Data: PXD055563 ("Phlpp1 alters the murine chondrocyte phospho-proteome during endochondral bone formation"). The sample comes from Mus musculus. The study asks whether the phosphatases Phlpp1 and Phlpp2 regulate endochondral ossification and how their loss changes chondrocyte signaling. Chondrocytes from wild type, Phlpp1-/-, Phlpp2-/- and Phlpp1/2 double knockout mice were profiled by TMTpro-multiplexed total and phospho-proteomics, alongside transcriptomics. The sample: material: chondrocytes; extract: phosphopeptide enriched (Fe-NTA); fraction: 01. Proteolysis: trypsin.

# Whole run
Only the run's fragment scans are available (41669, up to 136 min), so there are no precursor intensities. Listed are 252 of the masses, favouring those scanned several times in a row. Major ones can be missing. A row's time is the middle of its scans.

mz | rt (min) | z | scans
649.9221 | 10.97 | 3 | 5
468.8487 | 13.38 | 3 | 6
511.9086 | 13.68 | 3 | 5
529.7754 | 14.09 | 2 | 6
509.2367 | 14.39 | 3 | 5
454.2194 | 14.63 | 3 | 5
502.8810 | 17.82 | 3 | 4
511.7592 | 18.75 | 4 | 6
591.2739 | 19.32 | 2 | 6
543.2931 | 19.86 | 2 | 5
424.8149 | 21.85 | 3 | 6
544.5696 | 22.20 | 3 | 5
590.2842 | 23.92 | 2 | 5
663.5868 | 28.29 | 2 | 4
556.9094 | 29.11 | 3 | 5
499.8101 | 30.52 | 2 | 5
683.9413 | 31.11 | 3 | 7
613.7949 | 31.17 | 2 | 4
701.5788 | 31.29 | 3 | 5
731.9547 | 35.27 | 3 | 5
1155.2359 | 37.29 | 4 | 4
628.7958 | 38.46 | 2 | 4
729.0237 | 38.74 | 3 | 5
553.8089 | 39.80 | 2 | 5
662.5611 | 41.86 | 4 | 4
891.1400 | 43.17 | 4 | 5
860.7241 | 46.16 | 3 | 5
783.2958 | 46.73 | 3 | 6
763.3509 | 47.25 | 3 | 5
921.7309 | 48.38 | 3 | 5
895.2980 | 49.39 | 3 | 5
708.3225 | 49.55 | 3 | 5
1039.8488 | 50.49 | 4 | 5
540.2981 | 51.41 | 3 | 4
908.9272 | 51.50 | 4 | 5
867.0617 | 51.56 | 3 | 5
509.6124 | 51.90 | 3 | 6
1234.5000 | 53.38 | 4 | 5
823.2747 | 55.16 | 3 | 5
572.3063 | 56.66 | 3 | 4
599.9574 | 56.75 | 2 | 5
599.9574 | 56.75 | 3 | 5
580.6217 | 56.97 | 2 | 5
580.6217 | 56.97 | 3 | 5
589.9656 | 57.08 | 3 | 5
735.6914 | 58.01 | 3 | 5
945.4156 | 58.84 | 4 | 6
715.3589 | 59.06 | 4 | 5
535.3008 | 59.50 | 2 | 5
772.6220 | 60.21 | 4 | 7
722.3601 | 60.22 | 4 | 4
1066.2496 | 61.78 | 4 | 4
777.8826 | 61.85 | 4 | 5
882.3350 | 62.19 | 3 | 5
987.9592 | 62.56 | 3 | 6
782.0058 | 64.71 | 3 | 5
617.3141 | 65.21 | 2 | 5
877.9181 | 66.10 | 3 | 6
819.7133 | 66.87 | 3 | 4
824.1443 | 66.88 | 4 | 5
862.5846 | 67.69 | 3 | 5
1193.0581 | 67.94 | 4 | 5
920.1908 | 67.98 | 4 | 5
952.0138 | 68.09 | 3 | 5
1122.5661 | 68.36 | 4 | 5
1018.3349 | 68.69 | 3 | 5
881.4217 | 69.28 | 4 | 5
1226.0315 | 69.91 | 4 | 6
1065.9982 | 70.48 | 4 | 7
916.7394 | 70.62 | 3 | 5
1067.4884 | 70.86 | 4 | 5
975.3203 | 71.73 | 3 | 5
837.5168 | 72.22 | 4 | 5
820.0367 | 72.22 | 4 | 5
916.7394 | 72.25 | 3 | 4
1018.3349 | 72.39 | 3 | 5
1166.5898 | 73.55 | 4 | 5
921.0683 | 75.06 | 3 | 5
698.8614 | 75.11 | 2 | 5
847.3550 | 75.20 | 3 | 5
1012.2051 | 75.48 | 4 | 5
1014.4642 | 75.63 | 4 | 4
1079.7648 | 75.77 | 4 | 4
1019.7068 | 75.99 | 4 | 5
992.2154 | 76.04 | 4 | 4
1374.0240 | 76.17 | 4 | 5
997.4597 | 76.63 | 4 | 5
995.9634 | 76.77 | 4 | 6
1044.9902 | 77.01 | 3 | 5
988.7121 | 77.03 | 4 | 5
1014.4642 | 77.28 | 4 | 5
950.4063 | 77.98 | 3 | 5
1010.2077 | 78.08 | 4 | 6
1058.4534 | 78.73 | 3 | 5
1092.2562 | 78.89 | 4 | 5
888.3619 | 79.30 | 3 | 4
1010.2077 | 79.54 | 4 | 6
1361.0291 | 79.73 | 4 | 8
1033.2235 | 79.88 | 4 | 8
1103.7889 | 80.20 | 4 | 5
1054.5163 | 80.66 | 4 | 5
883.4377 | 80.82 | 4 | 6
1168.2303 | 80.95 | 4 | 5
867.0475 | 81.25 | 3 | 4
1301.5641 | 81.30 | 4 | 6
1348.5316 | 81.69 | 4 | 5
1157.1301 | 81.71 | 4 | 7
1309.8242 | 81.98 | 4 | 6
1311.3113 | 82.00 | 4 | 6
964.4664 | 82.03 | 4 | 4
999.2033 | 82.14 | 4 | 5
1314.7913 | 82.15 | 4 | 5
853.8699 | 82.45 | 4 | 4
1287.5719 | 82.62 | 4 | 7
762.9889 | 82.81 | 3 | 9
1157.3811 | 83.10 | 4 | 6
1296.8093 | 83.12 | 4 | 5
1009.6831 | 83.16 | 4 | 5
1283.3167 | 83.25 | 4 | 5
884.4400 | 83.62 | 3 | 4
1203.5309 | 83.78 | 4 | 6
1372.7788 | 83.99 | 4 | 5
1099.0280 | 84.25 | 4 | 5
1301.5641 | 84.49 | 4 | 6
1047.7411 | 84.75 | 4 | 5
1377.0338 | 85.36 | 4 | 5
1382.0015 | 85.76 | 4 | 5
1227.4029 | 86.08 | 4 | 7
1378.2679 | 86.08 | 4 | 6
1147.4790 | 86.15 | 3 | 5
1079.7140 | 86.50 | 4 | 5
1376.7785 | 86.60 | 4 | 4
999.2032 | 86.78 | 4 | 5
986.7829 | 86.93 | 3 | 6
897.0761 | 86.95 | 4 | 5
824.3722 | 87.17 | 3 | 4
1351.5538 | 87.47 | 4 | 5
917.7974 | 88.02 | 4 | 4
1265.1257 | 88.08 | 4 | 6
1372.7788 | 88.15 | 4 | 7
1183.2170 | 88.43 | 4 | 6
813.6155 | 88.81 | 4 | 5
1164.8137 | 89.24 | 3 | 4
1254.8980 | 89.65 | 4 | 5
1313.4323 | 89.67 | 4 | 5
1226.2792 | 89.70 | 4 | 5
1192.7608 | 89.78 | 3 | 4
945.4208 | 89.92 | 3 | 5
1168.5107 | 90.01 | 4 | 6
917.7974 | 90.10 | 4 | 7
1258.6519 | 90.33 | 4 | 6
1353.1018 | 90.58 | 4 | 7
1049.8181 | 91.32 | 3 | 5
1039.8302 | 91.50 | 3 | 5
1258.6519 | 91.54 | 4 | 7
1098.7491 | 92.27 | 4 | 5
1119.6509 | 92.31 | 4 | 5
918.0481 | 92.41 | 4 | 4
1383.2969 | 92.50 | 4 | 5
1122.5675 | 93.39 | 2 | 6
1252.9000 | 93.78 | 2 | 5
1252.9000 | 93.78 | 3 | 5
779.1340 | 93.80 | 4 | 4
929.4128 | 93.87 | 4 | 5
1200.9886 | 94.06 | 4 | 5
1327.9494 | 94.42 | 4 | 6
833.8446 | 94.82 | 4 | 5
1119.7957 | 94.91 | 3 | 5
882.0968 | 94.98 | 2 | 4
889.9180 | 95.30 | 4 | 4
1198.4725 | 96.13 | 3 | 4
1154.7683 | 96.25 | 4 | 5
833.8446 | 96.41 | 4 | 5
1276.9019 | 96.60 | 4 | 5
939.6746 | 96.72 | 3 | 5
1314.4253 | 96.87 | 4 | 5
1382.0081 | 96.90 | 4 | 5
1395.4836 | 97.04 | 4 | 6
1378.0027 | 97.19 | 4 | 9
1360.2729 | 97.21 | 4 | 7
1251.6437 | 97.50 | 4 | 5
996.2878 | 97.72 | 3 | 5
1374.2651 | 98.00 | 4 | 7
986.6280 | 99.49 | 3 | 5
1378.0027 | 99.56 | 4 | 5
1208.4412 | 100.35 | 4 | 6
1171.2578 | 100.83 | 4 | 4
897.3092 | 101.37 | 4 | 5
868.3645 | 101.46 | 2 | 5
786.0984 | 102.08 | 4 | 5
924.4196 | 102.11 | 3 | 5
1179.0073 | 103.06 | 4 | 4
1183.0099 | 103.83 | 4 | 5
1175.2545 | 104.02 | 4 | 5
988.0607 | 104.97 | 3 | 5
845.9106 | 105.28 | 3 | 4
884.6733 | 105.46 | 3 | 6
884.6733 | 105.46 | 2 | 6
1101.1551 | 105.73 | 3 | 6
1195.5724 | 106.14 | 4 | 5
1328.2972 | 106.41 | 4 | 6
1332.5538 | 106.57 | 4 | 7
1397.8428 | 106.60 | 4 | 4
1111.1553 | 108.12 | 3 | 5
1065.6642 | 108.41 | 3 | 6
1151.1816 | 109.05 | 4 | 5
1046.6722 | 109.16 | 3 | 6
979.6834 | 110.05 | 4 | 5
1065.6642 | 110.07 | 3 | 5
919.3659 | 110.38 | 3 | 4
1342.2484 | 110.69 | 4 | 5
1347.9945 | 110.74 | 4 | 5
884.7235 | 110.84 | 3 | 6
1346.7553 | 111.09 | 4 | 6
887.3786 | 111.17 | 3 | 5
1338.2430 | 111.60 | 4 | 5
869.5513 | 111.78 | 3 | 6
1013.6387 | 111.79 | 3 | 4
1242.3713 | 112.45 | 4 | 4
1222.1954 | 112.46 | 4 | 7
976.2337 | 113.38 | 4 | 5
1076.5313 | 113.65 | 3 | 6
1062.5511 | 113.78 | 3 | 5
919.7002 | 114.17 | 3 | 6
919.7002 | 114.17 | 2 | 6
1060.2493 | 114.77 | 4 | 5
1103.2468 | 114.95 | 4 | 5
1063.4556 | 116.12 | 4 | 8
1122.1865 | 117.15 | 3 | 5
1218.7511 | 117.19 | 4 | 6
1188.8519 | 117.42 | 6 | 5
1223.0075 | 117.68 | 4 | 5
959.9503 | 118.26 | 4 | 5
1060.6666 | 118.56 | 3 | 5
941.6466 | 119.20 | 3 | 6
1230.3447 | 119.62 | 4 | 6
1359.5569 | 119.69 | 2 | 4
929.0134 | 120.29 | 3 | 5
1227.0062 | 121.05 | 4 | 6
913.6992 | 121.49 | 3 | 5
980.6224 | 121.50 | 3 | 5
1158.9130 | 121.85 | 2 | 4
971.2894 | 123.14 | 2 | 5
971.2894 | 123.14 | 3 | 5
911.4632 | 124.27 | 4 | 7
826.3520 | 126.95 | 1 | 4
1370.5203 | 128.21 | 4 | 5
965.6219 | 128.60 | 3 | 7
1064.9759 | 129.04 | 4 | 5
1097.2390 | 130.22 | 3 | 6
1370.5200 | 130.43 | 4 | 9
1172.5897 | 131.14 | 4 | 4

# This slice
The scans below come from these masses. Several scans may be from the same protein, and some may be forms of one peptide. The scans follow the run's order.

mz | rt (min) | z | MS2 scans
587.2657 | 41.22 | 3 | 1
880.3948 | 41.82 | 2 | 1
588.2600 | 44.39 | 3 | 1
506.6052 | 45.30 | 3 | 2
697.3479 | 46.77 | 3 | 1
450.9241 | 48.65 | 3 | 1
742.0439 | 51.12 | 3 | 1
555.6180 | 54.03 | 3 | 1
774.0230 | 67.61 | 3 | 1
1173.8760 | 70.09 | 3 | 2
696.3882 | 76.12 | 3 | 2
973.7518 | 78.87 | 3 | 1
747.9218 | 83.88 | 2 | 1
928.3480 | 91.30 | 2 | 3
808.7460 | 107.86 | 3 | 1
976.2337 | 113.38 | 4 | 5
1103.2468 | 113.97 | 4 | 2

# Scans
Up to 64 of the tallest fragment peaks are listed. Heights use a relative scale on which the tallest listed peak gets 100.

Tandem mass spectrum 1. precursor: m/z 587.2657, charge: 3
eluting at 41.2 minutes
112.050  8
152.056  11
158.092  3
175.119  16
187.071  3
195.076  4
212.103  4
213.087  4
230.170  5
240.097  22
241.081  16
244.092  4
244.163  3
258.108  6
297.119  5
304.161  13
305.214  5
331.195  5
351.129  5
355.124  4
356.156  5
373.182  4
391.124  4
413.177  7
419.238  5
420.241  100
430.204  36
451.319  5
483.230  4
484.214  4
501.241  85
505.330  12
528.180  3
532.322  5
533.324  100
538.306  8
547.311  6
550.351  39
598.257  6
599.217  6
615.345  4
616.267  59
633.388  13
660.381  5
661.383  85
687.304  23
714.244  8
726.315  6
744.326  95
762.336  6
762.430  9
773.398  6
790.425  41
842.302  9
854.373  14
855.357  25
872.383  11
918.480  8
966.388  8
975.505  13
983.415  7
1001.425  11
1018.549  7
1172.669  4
Plausible peptides: {"[TMTpro]-DLQEQGADAGS[Phospho]ER": "almost certain, 99%"}
Source protein: Putative ATP-dependent RNA helicase DHX57 (Dhx57, Q6P5D3)
Fragment assignments: 533.324 is b2, 420.241 is b1, 744.326 is y8-H3PO4, 501.241 is y5-H3PO4, 661.383 is b3, 616.267 is y6-H3PO4, 790.425 is b4, 430.204 is y4-H3PO4, 687.304 is y7-H3PO4, 240.097 is int QE-H2O, 175.119 is y1, 304.161 is y2, 633.388 is a3, 975.505 is b6, 505.330 is a2, 872.383 is y9-H3PO4, 1001.425 is y10-H3PO4, 762.430 is a4, 842.302 is y8, 918.480 is b5, 714.244 is y6, 258.108 is int QE, 599.217 is y5, 773.398 is b4-NH3, 305.214 is tag ion, 373.182 is y3-H3PO4, 244.092 is int GAD, 187.071 is int AD, 158.092 is y1-NH3, 528.180 is y4

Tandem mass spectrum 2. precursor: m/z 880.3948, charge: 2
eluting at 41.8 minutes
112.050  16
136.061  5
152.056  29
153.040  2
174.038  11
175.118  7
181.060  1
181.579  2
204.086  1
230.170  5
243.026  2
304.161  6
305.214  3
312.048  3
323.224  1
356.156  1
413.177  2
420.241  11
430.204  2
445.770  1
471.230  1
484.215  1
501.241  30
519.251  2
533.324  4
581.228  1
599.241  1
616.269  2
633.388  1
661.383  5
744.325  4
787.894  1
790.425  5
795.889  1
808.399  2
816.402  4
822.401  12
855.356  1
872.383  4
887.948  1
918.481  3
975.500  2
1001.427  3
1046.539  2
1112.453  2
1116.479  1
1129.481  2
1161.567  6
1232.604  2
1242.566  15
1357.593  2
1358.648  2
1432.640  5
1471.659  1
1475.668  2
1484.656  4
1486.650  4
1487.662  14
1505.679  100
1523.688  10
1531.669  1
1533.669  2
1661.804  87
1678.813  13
The same neutral mass as scan 1, in a different charge state. Recurring here: that scan's b1, b2, b3, b4, b5, b6, y1 and y2.
Plausible peptides: {"[TMTpro]-DLQEQGADAGS[Phospho]ER": "almost certain, 99%"}
Source protein: Putative ATP-dependent RNA helicase DHX57 (Dhx57, Q6P5D3)
Fragment assignments: 501.241 is y5-H3PO4, 1242.566 is y12-H3PO4, 420.241 is b1, 175.118 is y1, 304.161 is y2, 1161.567 is b8, 661.383 is b3, 790.425 is b4, 872.383 is y9-H3PO4, 533.324 is b2, 744.325 is y8-H3PO4, 918.481 is b5, 1001.427 is y10-H3PO4, 305.214 is tag ion, 430.204 is y4-H3PO4, 975.500 is b6, 1129.481 is y11-H3PO4, 616.269 is y6-H3PO4, 1232.604 is b9, 1046.539 is b7, 1358.648 is b11-H3PO4, 633.388 is a3

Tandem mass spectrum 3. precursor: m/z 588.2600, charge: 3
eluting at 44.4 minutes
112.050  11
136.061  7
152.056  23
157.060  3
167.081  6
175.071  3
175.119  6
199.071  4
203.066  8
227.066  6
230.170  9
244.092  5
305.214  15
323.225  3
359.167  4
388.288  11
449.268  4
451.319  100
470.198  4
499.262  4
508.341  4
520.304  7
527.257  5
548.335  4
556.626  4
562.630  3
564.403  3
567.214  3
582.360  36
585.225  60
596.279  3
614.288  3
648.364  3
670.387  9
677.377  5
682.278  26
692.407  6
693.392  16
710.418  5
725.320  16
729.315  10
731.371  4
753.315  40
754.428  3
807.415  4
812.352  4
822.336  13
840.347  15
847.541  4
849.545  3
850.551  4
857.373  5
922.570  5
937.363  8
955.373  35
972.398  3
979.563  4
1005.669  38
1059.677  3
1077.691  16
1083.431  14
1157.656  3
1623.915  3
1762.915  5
Plausible peptides: {"[Acetyl]-S[Phospho]DSRDPASDQMK[TMTpro]": "more likely than not, 80%", "[Acetyl]-SDS[Phospho]RDPASDQMK[TMTpro]": "less likely, 20%"}
Too few site-determining ions to place the modification firmly.
Source protein: Catalase (Cat, P24270)
Fragment assignments under the best match: 451.319 is y1, 585.225 is b5-H3PO4, 753.315 is b7-H3PO4, 582.360 is y2, 955.373 is b9-H3PO4, 682.278 is b6-H3PO4, 693.392 is y3-NH3, 840.347 is b8-H3PO4, 305.214 is tag ion, 1083.431 is b10-H3PO4, 203.066 is int DS, 692.407 is y3-H2O, 227.066 is b2-H3PO4, 244.092 is int DQ, 710.418 is y3, 359.167 is int DSR, 470.198 is b4-H3PO4, 175.071 is int DS-CO

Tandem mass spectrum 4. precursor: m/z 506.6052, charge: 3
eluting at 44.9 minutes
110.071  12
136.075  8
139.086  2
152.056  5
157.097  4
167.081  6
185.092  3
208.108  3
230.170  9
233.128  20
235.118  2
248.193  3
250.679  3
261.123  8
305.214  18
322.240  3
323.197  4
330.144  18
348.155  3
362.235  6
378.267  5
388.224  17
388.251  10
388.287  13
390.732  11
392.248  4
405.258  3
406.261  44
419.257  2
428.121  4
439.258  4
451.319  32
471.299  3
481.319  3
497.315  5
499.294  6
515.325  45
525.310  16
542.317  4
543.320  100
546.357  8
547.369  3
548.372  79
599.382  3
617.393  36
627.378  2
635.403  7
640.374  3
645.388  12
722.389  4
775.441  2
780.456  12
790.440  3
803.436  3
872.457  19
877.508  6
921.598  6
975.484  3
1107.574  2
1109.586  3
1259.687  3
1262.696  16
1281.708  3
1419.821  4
Plausible peptides: {"[TMTpro]-THPYS[Phospho]PK[TMTpro]": "almost certain, 99%"}
Source protein: Upstream stimulatory factor 1 (Usf1, Q61069) (or a close relative)
Fragment assignments: 543.320 is b2, 548.372 is y2, 515.325 is a2, 406.261 is b1, 617.393 is y3-H3PO4, 451.319 is y1, 233.128 is int PY-CO, 872.457 is b5-H3PO4, 305.214 is tag ion, 525.310 is b2-H2O, 780.456 is y4-H3PO4, 110.071 is H immonium, 390.732 is y4-H3PO4²⁺, 261.123 is int PY, 136.075 is Y immonium, 877.508 is y5-H3PO4, 378.267 is a1, 428.121 is int PYS[Phospho], 439.258 is y5-H3PO4²⁺, 640.374 is b3, 975.484 is y5, 803.436 is b4, 775.441 is a4, 235.118 is int HP

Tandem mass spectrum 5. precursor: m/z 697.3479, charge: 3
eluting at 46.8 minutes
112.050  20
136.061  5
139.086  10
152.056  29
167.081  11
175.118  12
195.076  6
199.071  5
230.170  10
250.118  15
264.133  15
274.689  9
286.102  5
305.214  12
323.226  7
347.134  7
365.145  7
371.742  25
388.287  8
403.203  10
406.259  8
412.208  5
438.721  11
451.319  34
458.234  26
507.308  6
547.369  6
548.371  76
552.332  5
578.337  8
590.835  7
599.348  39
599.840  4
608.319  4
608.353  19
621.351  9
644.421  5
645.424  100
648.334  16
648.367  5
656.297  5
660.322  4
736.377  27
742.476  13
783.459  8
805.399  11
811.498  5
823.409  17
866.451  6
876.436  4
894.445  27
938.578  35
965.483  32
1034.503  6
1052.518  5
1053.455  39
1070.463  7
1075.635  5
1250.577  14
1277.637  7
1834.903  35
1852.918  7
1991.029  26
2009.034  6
Plausible peptides: {"[TMTpro]-TTNDSAASES[Phospho]PPPK[TMTpro]": "almost certain, 98%"}
Source protein: DNA (cytosine-5)-methyltransferase 3B (Dnmt3b, O88509)
Fragment assignments: 645.424 is y3, 548.371 is y2, 451.319 is y1, 965.483 is b7, 736.377 is b4, 894.445 is b6, 371.742 is y4²⁺, 823.409 is b5, 1250.577 is b10-H3PO4, 742.476 is y4, 305.214 is tag ion, 805.399 is b5-H2O, 274.689 is y2²⁺, 621.351 is b3, 406.259 is b1, 866.451 is a6, 1034.503 is b8-H2O, 507.308 is b2, 1052.518 is b8, 811.498 is y5-H3PO4, 876.436 is b6-H2O

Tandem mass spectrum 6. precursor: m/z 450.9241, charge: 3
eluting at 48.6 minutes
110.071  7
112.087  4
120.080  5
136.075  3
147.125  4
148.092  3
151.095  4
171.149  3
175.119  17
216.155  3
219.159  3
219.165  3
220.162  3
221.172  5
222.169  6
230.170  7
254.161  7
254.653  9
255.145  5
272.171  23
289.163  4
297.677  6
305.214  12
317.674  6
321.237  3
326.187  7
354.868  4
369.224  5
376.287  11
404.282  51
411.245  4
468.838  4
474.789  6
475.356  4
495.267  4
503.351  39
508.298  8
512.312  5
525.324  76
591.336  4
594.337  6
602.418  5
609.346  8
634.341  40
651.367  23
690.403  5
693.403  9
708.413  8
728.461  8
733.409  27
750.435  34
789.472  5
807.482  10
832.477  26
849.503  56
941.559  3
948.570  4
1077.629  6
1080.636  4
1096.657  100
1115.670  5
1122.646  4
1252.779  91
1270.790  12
Plausible peptides: {"[TMTpro]-VVVGS[Phospho]PRPR": "almost certain, 99%"}
Source protein: RAB34, member RAS oncogene family (Rab34, A0A140LIX7)
Fragment assignments: 525.324 is y4, 849.503 is y8-H3PO4, 404.282 is b1, 503.351 is b2, 750.435 is y7-H3PO4, 651.367 is y6-H3PO4, 272.171 is y2, 175.119 is y1, 305.214 is tag ion, 376.287 is a1, 254.653 is y4-NH3²⁺, 508.298 is y4-NH3, 728.461 is b5-H3PO4, 254.161 is y2-H2O, 326.187 is y6-H3PO4²⁺, 297.677 is y5-H3PO4²⁺, 255.145 is y2-NH3, 602.418 is b3, 112.087 is R-NH3 immonium, 475.356 is a2, 411.245 is y3-NH3

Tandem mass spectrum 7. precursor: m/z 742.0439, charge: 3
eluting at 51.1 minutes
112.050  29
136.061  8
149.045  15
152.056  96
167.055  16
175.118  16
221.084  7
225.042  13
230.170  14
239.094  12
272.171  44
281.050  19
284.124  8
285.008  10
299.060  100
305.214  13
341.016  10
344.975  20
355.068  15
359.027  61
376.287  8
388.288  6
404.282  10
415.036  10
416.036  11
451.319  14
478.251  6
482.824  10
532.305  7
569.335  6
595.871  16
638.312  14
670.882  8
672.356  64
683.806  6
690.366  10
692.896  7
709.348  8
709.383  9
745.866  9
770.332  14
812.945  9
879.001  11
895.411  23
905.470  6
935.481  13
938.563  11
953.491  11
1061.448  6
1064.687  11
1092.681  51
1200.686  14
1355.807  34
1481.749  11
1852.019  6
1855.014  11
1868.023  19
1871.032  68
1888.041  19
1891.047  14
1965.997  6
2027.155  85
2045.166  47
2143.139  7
Plausible peptides: {"[TMTpro]-VK[TMTpro]QEPPS[Phospho]PPHS[Phospho]PR": "almost certain, 99%"}
Source protein: Heat shock factor protein 1 (Hsf1, P38532)
Fragment assignments: 672.356 is y6-H3PO4, 272.171 is y2, 175.118 is y1, 595.871 is b5²⁺, 770.332 is y6, 305.214 is tag ion, 482.824 is b3²⁺, 404.282 is b1, 709.383 is p-H3PO4³⁺, 376.287 is a1, 478.251 is y4-H3PO4

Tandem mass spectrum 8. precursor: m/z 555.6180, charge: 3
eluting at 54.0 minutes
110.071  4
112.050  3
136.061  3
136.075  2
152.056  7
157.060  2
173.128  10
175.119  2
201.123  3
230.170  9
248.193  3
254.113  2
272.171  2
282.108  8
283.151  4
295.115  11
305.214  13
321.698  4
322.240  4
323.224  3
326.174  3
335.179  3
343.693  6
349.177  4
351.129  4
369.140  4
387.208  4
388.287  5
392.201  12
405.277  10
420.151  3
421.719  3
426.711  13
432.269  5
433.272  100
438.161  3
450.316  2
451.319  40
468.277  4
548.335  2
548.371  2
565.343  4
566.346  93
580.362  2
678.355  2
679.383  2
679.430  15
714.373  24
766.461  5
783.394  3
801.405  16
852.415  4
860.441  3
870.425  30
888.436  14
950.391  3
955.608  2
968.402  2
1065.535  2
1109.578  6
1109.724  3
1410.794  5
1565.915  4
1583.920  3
Plausible peptides: {"[TMTpro]-QPS[Phospho]DSSIDK[TMTpro]": "highly likely, 85%", "[TMTpro]-QPSDS[Phospho]SIDK[TMTpro]": "less likely, 15%"}
Too few site-determining ions to place the modification firmly.
Source protein: Huntingtin (Htt, P42859)
Fragment assignments under the best match: 433.272 is b1, 566.346 is y2, 451.319 is y1, 714.373 is b4-H3PO4, 801.405 is b5-H3PO4, 679.430 is y3, 888.436 is b6-H3PO4, 305.214 is tag ion, 173.128 is int SI-CO, 405.277 is a1, 766.461 is y4, 201.123 is int SI, 548.335 is y2-H2O, 968.402 is b6-H2O

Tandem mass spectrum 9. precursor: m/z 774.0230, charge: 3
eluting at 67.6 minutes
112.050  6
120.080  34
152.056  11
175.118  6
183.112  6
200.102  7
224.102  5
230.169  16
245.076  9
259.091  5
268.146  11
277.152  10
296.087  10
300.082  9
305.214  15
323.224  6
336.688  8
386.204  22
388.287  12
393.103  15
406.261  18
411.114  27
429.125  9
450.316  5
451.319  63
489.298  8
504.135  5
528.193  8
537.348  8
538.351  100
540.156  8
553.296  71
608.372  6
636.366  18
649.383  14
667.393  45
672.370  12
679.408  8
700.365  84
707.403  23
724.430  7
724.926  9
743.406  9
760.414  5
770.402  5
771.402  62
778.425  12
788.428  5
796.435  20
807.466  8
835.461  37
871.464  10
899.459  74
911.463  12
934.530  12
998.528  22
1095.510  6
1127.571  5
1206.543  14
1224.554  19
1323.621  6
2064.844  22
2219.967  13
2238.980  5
Plausible peptides: {"[TMTpro]-TM[Oxidation]FAQVES[Phospho]DDEESK[TMTpro]": "almost certain, 99%"}
Source protein: WD repeat-containing protein 70 (Wdr70, Q3TWF6)
Fragment assignments: 538.351 is y2, 700.365 is b3, 899.459 is b5, 553.296 is b2, 451.319 is y1, 771.402 is b4, 667.393 is y3, 835.461 is b5-CH4SO, 120.080 is F immonium, 707.403 is b4-CH4SO, 998.528 is b6, 796.435 is y4, 1224.554 is y8-H3PO4, 636.366 is b3-CH4SO, 406.261 is b1, 305.214 is tag ion, 649.383 is y3-H2O, 778.425 is y4-H2O, 672.370 is a3, 934.530 is b6-CH4SO, 911.463 is y5, 871.464 is a5, 245.076 is int DE, 743.406 is a4, 489.298 is b2-CH4SO, 200.102 is int AQ, 1095.510 is y7-H3PO4, 1323.621 is y9-H3PO4, 1127.571 is b7, 259.091 is int EE

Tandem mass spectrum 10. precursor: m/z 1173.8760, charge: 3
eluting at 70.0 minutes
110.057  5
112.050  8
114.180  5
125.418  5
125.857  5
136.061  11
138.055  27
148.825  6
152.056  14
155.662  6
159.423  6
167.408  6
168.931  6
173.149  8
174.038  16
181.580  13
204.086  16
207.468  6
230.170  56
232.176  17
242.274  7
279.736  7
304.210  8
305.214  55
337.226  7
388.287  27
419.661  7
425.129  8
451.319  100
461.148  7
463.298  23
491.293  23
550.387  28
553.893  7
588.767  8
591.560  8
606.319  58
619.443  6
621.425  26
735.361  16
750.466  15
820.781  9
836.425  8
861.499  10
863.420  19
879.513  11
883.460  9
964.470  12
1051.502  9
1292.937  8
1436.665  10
Plausible peptides: {"[TMTpro]-WDEQTSNTK[TMTpro]GDDDEES[Phospho]DEEAVK[TMTpro]": "highly likely, 85%", "[TMTpro]-WDEQTSNT[Phospho]K[TMTpro]GDDDEESDEEAVK[TMTpro]": "less likely, 10%"}
Too few site-determining ions to place the modification firmly.
Source protein: U4/U6 small nuclear ribonucleoprotein Prp3 (Prpf3, Q922U1)
Fragment assignments under the best match: 451.319 is y1, 606.319 is b2, 305.214 is tag ion, 550.387 is y2, 621.425 is y3, 491.293 is b1, 463.298 is a1, 863.420 is b4, 735.361 is b3, 750.466 is y4, 964.470 is b5, 879.513 is y5, 861.499 is y5-H2O, 1436.665 is y10-H3PO4, 1051.502 is b6

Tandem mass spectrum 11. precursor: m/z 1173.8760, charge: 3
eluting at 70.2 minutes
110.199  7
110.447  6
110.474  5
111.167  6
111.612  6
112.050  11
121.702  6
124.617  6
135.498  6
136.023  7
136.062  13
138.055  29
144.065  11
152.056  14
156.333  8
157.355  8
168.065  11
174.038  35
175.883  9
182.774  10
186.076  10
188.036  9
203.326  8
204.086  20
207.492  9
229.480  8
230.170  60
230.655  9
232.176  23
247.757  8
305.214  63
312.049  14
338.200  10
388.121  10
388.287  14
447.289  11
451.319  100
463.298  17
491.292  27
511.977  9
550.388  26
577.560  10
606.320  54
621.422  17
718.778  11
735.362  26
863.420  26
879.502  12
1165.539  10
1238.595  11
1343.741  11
Plausible peptides: {"[TMTpro]-WDEQTSNTK[TMTpro]GDDDEES[Phospho]DEEAVK[TMTpro]": "about even, 45%", "[TMTpro]-WDEQTSNT[Phospho]K[TMTpro]GDDDEESDEEAVK[TMTpro]": "less likely, 15%", "[TMTpro]-WDEQT[Phospho]SNTK[TMTpro]GDDDEESDEEAVK[TMTpro]": "less likely, 15%", "[TMTpro]-WDEQTS[Phospho]NTK[TMTpro]GDDDEESDEEAVK[TMTpro]": "less likely, 10%"}
Too few site-determining ions to place the modification firmly.
Source protein: U4/U6 small nuclear ribonucleoprotein Prp3 (Prpf3, Q922U1)
Fragment assignments under the best match: 451.319 is y1, 305.214 is tag ion, 606.320 is b2, 491.292 is b1, 863.420 is b4, 735.362 is b3, 550.388 is y2, 621.422 is y3, 463.298 is a1, 879.502 is y5, 1165.539 is b7

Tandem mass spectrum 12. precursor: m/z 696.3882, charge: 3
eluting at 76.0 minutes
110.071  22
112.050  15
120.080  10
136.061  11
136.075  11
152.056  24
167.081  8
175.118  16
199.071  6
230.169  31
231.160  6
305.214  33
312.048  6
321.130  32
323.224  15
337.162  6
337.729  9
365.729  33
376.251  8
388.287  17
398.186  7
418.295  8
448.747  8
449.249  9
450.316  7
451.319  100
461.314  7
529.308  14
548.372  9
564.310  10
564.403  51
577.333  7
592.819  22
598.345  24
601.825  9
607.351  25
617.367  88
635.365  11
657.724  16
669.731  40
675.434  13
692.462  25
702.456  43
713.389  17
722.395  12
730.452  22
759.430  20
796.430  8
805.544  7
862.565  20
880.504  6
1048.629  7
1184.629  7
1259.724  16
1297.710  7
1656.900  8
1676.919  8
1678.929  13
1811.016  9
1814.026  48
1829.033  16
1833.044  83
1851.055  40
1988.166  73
Plausible peptides: {"[TMTpro]-RSS[Phospho]LPNGEGLQLK[TMTpro]": "more likely than not, 80%", "[TMTpro]-RS[Phospho]SLPNGEGLQLK[TMTpro]": "less likely, 20%"}
Too few site-determining ions to place the modification firmly.
Source protein: Protein phosphatase 1H (Ppm1h, Q3UYC0)
Fragment assignments under the best match: 451.319 is y1, 617.367 is b3-H3PO4, 564.403 is y2, 365.729 is b4-H3PO4²⁺, 305.214 is tag ion, 692.462 is y3, 730.452 is b4-H3PO4, 592.819 is b9-H3PO4²⁺, 862.565 is y5, 713.389 is b11-H3PO4²⁺, 1259.724 is y9, 675.434 is y3-NH3, 564.310 is b8-H3PO4²⁺, 461.314 is b1, 1297.710 is b10-H3PO4, 1184.629 is b9-H3PO4, 1048.629 is y7, 805.544 is y4, 231.160 is b1²⁺

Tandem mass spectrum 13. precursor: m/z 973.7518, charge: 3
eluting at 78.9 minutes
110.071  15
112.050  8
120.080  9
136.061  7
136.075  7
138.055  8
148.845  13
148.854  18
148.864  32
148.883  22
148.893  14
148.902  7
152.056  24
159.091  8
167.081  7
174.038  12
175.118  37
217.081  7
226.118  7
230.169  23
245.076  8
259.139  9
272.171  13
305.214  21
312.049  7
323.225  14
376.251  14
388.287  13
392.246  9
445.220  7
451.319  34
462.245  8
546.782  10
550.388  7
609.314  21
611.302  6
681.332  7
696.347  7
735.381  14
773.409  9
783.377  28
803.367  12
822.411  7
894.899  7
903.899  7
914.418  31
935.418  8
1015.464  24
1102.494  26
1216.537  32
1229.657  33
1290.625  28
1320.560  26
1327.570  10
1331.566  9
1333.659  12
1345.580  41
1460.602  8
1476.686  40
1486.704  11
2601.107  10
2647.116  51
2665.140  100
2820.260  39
Plausible peptides: {"[TMTpro]-AREETSNES[Phospho]ADENSTMSSFWTR": "almost certain, 98%"}
Source protein: G-protein coupled receptor-associated sorting protein 2 (Gprasp2, Q8BUY8)
Fragment assignments: 1345.580 is y11, 1476.686 is b11-H3PO4, 175.118 is y1, 1216.537 is y10, 914.418 is y7, 1290.625 is b9-H3PO4, 783.377 is y6, 1102.494 is y9, 1015.464 is y8, 609.314 is y4, 305.214 is tag ion, 376.251 is b1, 803.367 is b12-H3PO4²⁺, 546.782 is b7²⁺, 1327.570 is y11-H2O, 120.080 is F immonium, 773.409 is b4-NH3, 259.139 is y2-NH3, 159.091 is W immonium, 1460.602 is y12, 462.245 is y3, 245.076 is int DE, 681.332 is b10-H3PO4²⁺, 217.081 is int DE-CO, 696.347 is y5, 903.899 is b14-H3PO4²⁺, 445.220 is y3-NH3, 611.302 is b8²⁺

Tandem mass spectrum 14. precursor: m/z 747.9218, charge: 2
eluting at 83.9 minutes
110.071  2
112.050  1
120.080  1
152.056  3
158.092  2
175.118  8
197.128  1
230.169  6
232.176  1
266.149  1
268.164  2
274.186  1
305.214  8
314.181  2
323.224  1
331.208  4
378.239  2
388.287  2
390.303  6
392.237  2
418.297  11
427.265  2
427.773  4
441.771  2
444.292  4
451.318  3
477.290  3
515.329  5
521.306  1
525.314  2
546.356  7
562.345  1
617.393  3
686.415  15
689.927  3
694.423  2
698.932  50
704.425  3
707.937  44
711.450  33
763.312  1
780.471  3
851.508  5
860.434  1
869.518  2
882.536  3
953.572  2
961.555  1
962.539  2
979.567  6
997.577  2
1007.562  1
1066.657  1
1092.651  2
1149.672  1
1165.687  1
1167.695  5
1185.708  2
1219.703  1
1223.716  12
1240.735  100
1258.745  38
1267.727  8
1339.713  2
Plausible peptides: {"[TMTpro]-LQAS[Phospho]PVALGVR": "almost certain, 99%"}
Source protein: Activator of 90 kDa heat shock protein ATPase homolog 2 (Ahsa2, Q8N9S3)
Fragment assignments: 698.932 is p-H3PO4²⁺, 711.450 is y7, 686.415 is b4-H3PO4, 418.297 is b1, 175.118 is y1, 305.214 is tag ion, 546.356 is b2, 979.567 is y10-H3PO4, 390.303 is a1, 515.329 is y5, 851.508 is y9-H3PO4, 331.208 is y3, 444.292 is y4, 780.471 is y8-H3PO4, 617.393 is b3, 882.536 is b6-H3PO4, 314.181 is y3-NH3, 953.572 is b7-H3PO4, 427.265 is y4-NH3, 158.092 is y1-NH3, 268.164 is int PVA, 694.423 is y7-NH3, 274.186 is y2, 1066.657 is b8-H3PO4, 860.434 is y8-H2O

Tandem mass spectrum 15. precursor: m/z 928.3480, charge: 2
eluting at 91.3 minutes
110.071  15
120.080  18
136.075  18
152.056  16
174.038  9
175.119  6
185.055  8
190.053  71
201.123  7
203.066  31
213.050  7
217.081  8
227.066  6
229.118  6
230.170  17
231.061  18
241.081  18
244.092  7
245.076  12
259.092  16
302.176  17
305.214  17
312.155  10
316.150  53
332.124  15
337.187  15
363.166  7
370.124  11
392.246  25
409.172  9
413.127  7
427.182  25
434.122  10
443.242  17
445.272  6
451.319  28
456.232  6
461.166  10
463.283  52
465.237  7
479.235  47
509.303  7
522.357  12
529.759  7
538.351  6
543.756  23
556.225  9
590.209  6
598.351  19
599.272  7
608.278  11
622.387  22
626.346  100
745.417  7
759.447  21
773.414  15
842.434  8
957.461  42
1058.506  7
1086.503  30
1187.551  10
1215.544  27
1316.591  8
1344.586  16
Plausible peptides: {"[TMTpro]-SAYFS[Phospho]DEEELS[Phospho]D": "almost certain, 99%"}
Source protein: Zinc finger CCHC-type and RNA-binding motif-containing protein 1 (Zcrb1, Q9CZ96)
Fragment assignments: 626.346 is b3, 316.150 is y3-H3PO4, 463.283 is b2, 957.461 is b6-H3PO4, 203.066 is y2-H3PO4, 1086.503 is b7-H3PO4, 1215.544 is b8-H3PO4, 392.246 is b1, 598.351 is a3, 120.080 is F immonium, 136.075 is Y immonium, 241.081 is int EE-H2O, 305.214 is tag ion, 259.092 is int EE, 1344.586 is b9-H3PO4, 773.414 is b4, 245.076 is int DE, 842.434 is b5-H3PO4, 217.081 is int DE-CO, 745.417 is a4, 445.272 is b2-H2O, 227.066 is int DE-H2O

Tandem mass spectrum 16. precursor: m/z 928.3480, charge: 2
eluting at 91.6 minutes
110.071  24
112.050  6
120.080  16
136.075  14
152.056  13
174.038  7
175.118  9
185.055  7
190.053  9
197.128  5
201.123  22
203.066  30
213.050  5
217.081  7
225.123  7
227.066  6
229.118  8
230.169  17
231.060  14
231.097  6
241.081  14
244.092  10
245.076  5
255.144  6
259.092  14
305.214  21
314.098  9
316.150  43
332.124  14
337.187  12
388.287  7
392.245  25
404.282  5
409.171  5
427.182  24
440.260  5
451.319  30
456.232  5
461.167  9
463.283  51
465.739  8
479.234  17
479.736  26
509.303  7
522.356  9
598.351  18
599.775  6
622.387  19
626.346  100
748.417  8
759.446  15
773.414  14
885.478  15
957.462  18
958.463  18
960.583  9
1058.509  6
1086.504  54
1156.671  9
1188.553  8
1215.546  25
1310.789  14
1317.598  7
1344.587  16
Same precursor as scan 15 and at about the same time. Shared peaks include scan 15's b1, b2, b3 and b4.
Plausible peptides: {"[TMTpro]-SAYFS[Phospho]DEEELS[Phospho]D": "almost certain, 99%"}
Source protein: Zinc finger CCHC-type and RNA-binding motif-containing protein 1 (Zcrb1, Q9CZ96)
Fragment assignments: 626.346 is b3, 1086.504 is b7-H3PO4, 463.283 is b2, 316.150 is y3-H3PO4, 203.066 is y2-H3PO4, 392.245 is b1, 1215.546 is b8-H3PO4, 305.214 is tag ion, 958.463 is b6-H3PO4 iso1, 957.462 is b6-H3PO4, 598.351 is a3, 120.080 is F immonium, 1344.587 is b9-H3PO4, 136.075 is Y immonium, 773.414 is b4, 241.081 is int EE-H2O, 259.092 is int EE, 217.081 is int DE-CO, 231.097 is int EE-CO, 227.066 is int DE-H2O, 245.076 is int DE

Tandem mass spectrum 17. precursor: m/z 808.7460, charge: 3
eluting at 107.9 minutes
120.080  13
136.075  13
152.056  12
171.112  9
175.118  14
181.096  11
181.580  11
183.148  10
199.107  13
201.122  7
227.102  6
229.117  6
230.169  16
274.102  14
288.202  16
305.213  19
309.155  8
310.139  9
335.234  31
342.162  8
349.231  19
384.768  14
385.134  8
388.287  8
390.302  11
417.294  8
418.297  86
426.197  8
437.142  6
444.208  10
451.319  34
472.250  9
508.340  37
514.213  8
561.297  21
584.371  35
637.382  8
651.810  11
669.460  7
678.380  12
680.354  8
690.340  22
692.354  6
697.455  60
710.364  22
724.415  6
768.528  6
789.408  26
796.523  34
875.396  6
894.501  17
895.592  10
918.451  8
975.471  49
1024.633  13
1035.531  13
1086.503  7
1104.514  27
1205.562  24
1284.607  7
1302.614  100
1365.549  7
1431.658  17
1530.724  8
Plausible peptides: {"[TMTpro]-LPS[Phospho]IVVEPTEGEVESGELR": "almost certain, 99%"}
Source protein: Protein LBH (Lbh, Q9CX60)
Fragment assignments: 1302.614 is y12, 418.297 is b1, 697.455 is b4-H3PO4, 975.471 is y9, 584.371 is b3-H3PO4, 796.523 is b5-H3PO4, 1104.514 is y10, 789.408 is y7, 1205.562 is y11, 690.340 is y6, 561.297 is y5, 305.213 is tag ion, 1431.658 is y13, 894.501 is b5, 288.202 is y2, 274.102 is int ESG, 175.118 is y1, 1024.633 is b7-H3PO4, 199.107 is int PT, 651.810 is y12²⁺, 181.096 is int PT-H2O, 390.302 is a1, 895.592 is b6-H3PO4, 171.112 is int PT-CO, 918.451 is y8, 514.213 is int PTEGE, 1530.724 is y14, 1284.607 is y12-H2O, 201.122 is int VE-CO, 1086.503 is y10-H2O, 229.117 is int VE, 227.102 is int EP

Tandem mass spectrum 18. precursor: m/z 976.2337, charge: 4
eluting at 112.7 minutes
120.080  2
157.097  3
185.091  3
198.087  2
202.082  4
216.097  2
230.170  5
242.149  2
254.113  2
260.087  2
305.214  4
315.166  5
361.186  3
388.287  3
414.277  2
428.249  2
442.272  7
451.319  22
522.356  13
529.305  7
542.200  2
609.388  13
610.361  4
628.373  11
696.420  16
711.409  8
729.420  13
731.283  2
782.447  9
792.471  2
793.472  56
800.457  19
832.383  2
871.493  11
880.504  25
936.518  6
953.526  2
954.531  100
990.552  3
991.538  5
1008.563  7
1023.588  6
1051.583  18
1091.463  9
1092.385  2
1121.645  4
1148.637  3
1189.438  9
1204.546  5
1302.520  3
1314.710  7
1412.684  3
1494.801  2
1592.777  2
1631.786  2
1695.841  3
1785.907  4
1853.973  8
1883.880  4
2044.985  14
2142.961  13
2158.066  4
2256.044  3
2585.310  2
Plausible peptides: {"[TMTpro]-HSVTAAT[Phospho]PPPS[Phospho]PTSGESGDLLSNLLQSPSSAK[TMTpro]": "more likely than not, 70%", "[TMTpro]-HSVTAAT[Phospho]PPPSPTS[Phospho]GESGDLLSNLLQSPSSAK[TMTpro]": "less likely, 10%", "[TMTpro]-HSVTAAT[Phospho]PPPSPT[Phospho]SGESGDLLSNLLQSPSSAK[TMTpro]": "less likely, 5%"}
Too few site-determining ions to place the modification firmly.
Source protein: Exportin-6 (Xpo6, Q924Z6)
Fragment assignments under the best match: 954.531 is b7-H3PO4, 793.472 is y5, 880.504 is y6, 451.319 is y1, 800.457 is b5, 1051.583 is b8-H3PO4, 696.420 is y4, 609.388 is y3, 522.356 is y2, 2142.961 is b19-H3PO4, 729.420 is b4, 871.493 is b6, 628.373 is b3, 782.447 is b5-H2O, 711.409 is b4-H2O, 442.272 is b1, 529.305 is b2, 1008.563 is y7, 991.538 is y7-NH3, 315.166 is int LSN, 610.361 is b3-H2O, 305.214 is tag ion, 1121.645 is y8, 202.082 is int SN, 1883.880 is b16-H3PO4, 157.097 is int SP-CO, 990.552 is y7-H2O, 1148.637 is b9-H3PO4, 2256.044 is b20-H3PO4, 185.091 is int SP, 1412.684 is b11-H3PO4, 216.097 is int QS, 198.087 is int QS-H2O, 242.149 is int LQ, 260.087 is int SGD, 414.277 is a1, 428.249 is int LLSN

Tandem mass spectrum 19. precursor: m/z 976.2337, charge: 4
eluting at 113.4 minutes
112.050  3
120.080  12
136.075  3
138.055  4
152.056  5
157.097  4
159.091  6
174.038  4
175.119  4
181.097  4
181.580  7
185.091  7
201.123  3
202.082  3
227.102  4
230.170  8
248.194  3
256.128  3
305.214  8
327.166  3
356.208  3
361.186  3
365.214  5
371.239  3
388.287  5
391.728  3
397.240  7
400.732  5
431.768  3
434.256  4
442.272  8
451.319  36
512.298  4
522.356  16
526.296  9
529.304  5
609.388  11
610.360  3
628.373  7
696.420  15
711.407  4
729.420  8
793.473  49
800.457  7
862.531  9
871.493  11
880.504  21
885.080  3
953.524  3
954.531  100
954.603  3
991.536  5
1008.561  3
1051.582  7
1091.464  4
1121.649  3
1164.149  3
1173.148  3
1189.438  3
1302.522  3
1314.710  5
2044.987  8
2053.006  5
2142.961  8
Plausible peptides: {"[TMTpro]-HSVTAAT[Phospho]PPPS[Phospho]PTSGESGDLLSNLLQSPSSAK[TMTpro]": "about even, 60%", "[TMTpro]-HSVTAAT[Phospho]PPPSPTSGES[Phospho]GDLLSNLLQSPSSAK[TMTpro]": "less likely, 15%", "[TMTpro]-HSVTAAT[Phospho]PPPSPTS[Phospho]GESGDLLSNLLQSPSSAK[TMTpro]": "less likely, 15%", "[TMTpro]-HSVTAAT[Phospho]PPPSPT[Phospho]SGESGDLLSNLLQSPSSAK[TMTpro]": "less likely, 5%"}
Too few site-determining ions to place the modification firmly.
Source protein: Exportin-6 (Xpo6, Q924Z6)
Fragment assignments under the best match: 954.531 is b7-H3PO4, 793.473 is y5, 451.319 is y1, 880.504 is y6, 522.356 is y2, 696.420 is y4, 609.388 is y3, 871.493 is b6, 526.296 is b8-H3PO4²⁺, 442.272 is b1, 729.420 is b4, 2142.961 is b19-H3PO4, 305.214 is tag ion, 397.240 is y5²⁺, 1051.582 is b8-H3PO4, 800.457 is b5, 185.091 is int SP, 628.373 is b3, 365.214 is b4²⁺, 529.304 is b2, 991.536 is y7-NH3, 400.732 is b5²⁺, 157.097 is int SP-CO, 711.407 is b4-H2O, 1008.561 is y7, 1121.649 is y8, 610.360 is b3-H2O, 391.728 is b5-H2O²⁺, 202.082 is int SN, 201.123 is int VT, 356.208 is b4-H2O²⁺

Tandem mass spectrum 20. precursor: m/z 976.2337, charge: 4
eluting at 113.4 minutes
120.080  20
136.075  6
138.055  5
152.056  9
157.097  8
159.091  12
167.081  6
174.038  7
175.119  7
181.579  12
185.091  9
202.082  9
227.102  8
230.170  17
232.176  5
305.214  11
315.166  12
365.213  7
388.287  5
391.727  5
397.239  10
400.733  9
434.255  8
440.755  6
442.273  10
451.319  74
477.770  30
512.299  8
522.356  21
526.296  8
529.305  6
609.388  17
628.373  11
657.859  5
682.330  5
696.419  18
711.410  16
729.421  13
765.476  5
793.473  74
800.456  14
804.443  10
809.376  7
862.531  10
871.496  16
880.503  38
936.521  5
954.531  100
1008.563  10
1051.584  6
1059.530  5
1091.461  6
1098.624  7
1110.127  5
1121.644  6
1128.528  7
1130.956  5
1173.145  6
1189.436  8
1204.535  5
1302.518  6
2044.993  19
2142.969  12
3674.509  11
Plausible peptides: {"[TMTpro]-HSVTAAT[Phospho]PPPS[Phospho]PTSGESGDLLSNLLQSPSSAK[TMTpro]": "more likely than not, 65%", "[TMTpro]-HSVTAAT[Phospho]PPPSPTS[Phospho]GESGDLLSNLLQSPSSAK[TMTpro]": "less likely, 10%", "[TMTpro]-HSVTAAT[Phospho]PPPSPTSGES[Phospho]GDLLSNLLQSPSSAK[TMTpro]": "less likely, 10%", "[TMTpro]-HSVTAAT[Phospho]PPPSPT[Phospho]SGESGDLLSNLLQSPSSAK[TMTpro]": "less likely, 5%"}
Too few site-determining ions to place the modification firmly.
Source protein: Exportin-6 (Xpo6, Q924Z6)
Fragment assignments under the best match: 954.531 is b7-H3PO4, 451.319 is y1, 793.473 is y5, 880.503 is y6, 477.770 is b7-H3PO4²⁺, 522.356 is y2, 696.419 is y4, 609.388 is y3, 711.410 is b4-H2O, 871.496 is b6, 800.456 is b5, 729.421 is b4, 2142.969 is b19-H3PO4, 315.166 is int LSN, 628.373 is b3, 305.214 is tag ion, 397.239 is y5²⁺, 1008.563 is y7, 442.273 is b1, 202.082 is int SN, 400.733 is b5²⁺, 185.091 is int SP, 157.097 is int SP-CO, 526.296 is b8-H3PO4²⁺, 365.213 is b4²⁺, 1128.528 is b20-H3PO4²⁺, 1121.644 is y8, 1051.584 is b8-H3PO4, 167.081 is int SP-H2O, 529.305 is b2, 440.755 is y6²⁺, 391.727 is b5-H2O²⁺

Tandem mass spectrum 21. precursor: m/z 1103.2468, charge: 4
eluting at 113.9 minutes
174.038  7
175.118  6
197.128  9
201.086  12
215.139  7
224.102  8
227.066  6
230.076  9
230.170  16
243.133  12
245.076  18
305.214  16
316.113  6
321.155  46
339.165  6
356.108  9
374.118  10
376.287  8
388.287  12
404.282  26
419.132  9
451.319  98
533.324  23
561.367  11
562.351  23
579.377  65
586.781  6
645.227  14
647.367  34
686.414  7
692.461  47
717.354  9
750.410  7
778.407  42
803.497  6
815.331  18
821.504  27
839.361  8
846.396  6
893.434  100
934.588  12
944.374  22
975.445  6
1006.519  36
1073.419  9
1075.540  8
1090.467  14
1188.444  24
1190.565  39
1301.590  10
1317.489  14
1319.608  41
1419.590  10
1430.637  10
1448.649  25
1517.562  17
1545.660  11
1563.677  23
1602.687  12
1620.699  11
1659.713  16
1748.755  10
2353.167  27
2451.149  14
Plausible peptides: {"[TMTpro]-VENMDIS[Phospho]DEEDGGALPPGS[Phospho]PEGLEEDEAELELQK[TMTpro]": "almost certain, 99%"}
Source protein: U4/U6.U5 tri-snRNP-associated protein 1 (Sart1, Q9Z315)
Fragment assignments: 893.434 is b5, 451.319 is y1, 579.377 is y2, 692.461 is y3, 778.407 is b4, 1319.608 is b9-H3PO4, 1190.565 is b8-H3PO4, 1006.519 is b6, 647.367 is b3, 821.504 is y4, 2353.167 is y19-H3PO4, 404.282 is b1, 1448.649 is b10-H3PO4, 562.351 is y2-NH3, 1563.677 is b11-H3PO4, 533.324 is b2, 245.076 is int DE, 305.214 is tag ion, 645.227 is int PPGS[Phospho]PE, 2451.149 is y19, 934.588 is y5, 201.086 is int EA, 243.133 is int LE, 1620.699 is b12-H3PO4, 561.367 is y2-H2O, 374.118 is int DEE, 1748.755 is b14-H3PO4, 419.132 is int PPGS[Phospho], 356.108 is int DEE-H2O, 230.076 is int DGG, 1075.540 is b7-H3PO4, 376.287 is a1, 750.410 is a4, 215.139 is int LE-CO, 227.066 is int DE-H2O, 316.113 is int DEA, 803.497 is y4-H2O

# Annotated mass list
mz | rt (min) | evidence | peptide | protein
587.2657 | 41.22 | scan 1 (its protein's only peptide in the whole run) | [TMTpro]-DLQEQGADAGS[Phospho]ER | Dhx57 (rests on one peptide)
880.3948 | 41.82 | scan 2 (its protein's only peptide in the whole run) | [TMTpro]-DLQEQGADAGS[Phospho]ER | Dhx57 (rests on one peptide)
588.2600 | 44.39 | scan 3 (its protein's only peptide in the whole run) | [Acetyl]-S[Phospho]DSRDPASDQMK[TMTpro] (site uncertain) | Cat (rests on one peptide)
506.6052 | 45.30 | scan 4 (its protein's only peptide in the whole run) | [TMTpro]-THPYS[Phospho]PK[TMTpro] | Usf1 (or a close relative) (rests on one peptide)
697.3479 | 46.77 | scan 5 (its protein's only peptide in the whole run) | [TMTpro]-TTNDSAASES[Phospho]PPPK[TMTpro] | Dnmt3b (rests on one peptide)
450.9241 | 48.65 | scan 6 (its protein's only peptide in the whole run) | [TMTpro]-VVVGS[Phospho]PRPR | Rab34 (rests on one peptide)
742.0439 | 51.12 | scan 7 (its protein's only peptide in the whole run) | [TMTpro]-VK[TMTpro]QEPPS[Phospho]PPHS[Phospho]PR | Hsf1 (rests on one peptide)
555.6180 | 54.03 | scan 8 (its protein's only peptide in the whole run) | [TMTpro]-QPS[Phospho]DSSIDK[TMTpro] (site uncertain) | Htt (rests on one peptide)
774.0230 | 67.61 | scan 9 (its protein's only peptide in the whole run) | [TMTpro]-TM[Oxidation]FAQVES[Phospho]DDEESK[TMTpro] | Wdr70 (rests on one peptide)
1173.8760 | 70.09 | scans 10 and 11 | [TMTpro]-WDEQTSNTK[TMTpro]GDDDEES[Phospho]DEEAVK[TMTpro] (site uncertain) | Prpf3
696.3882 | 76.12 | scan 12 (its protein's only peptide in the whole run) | [TMTpro]-RSS[Phospho]LPNGEGLQLK[TMTpro] (site uncertain) | Ppm1h (rests on one peptide)
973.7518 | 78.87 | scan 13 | [TMTpro]-AREETSNES[Phospho]ADENSTMSSFWTR | Gprasp2
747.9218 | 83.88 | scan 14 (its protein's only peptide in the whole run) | [TMTpro]-LQAS[Phospho]PVALGVR | Ahsa2 (rests on one peptide)
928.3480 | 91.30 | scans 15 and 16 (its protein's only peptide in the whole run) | [TMTpro]-SAYFS[Phospho]DEEELS[Phospho]D | Zcrb1 (rests on one peptide)
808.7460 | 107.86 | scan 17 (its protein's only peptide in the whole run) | [TMTpro]-LPS[Phospho]IVVEPTEGEVESGELR | Lbh (rests on one peptide)
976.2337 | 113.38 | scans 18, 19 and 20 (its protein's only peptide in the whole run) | [TMTpro]-HSVTAAT[Phospho]PPPS[Phospho]PTSGESGDLLSNLLQSPSSAK[TMTpro] (site uncertain) | Xpo6 (rests on one peptide)
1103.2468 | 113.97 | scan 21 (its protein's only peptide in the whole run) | [TMTpro]-VENMDIS[Phospho]DEEDGGALPPGS[Phospho]PEGLEEDEAELELQK[TMTpro] | Sart1 (rests on one peptide)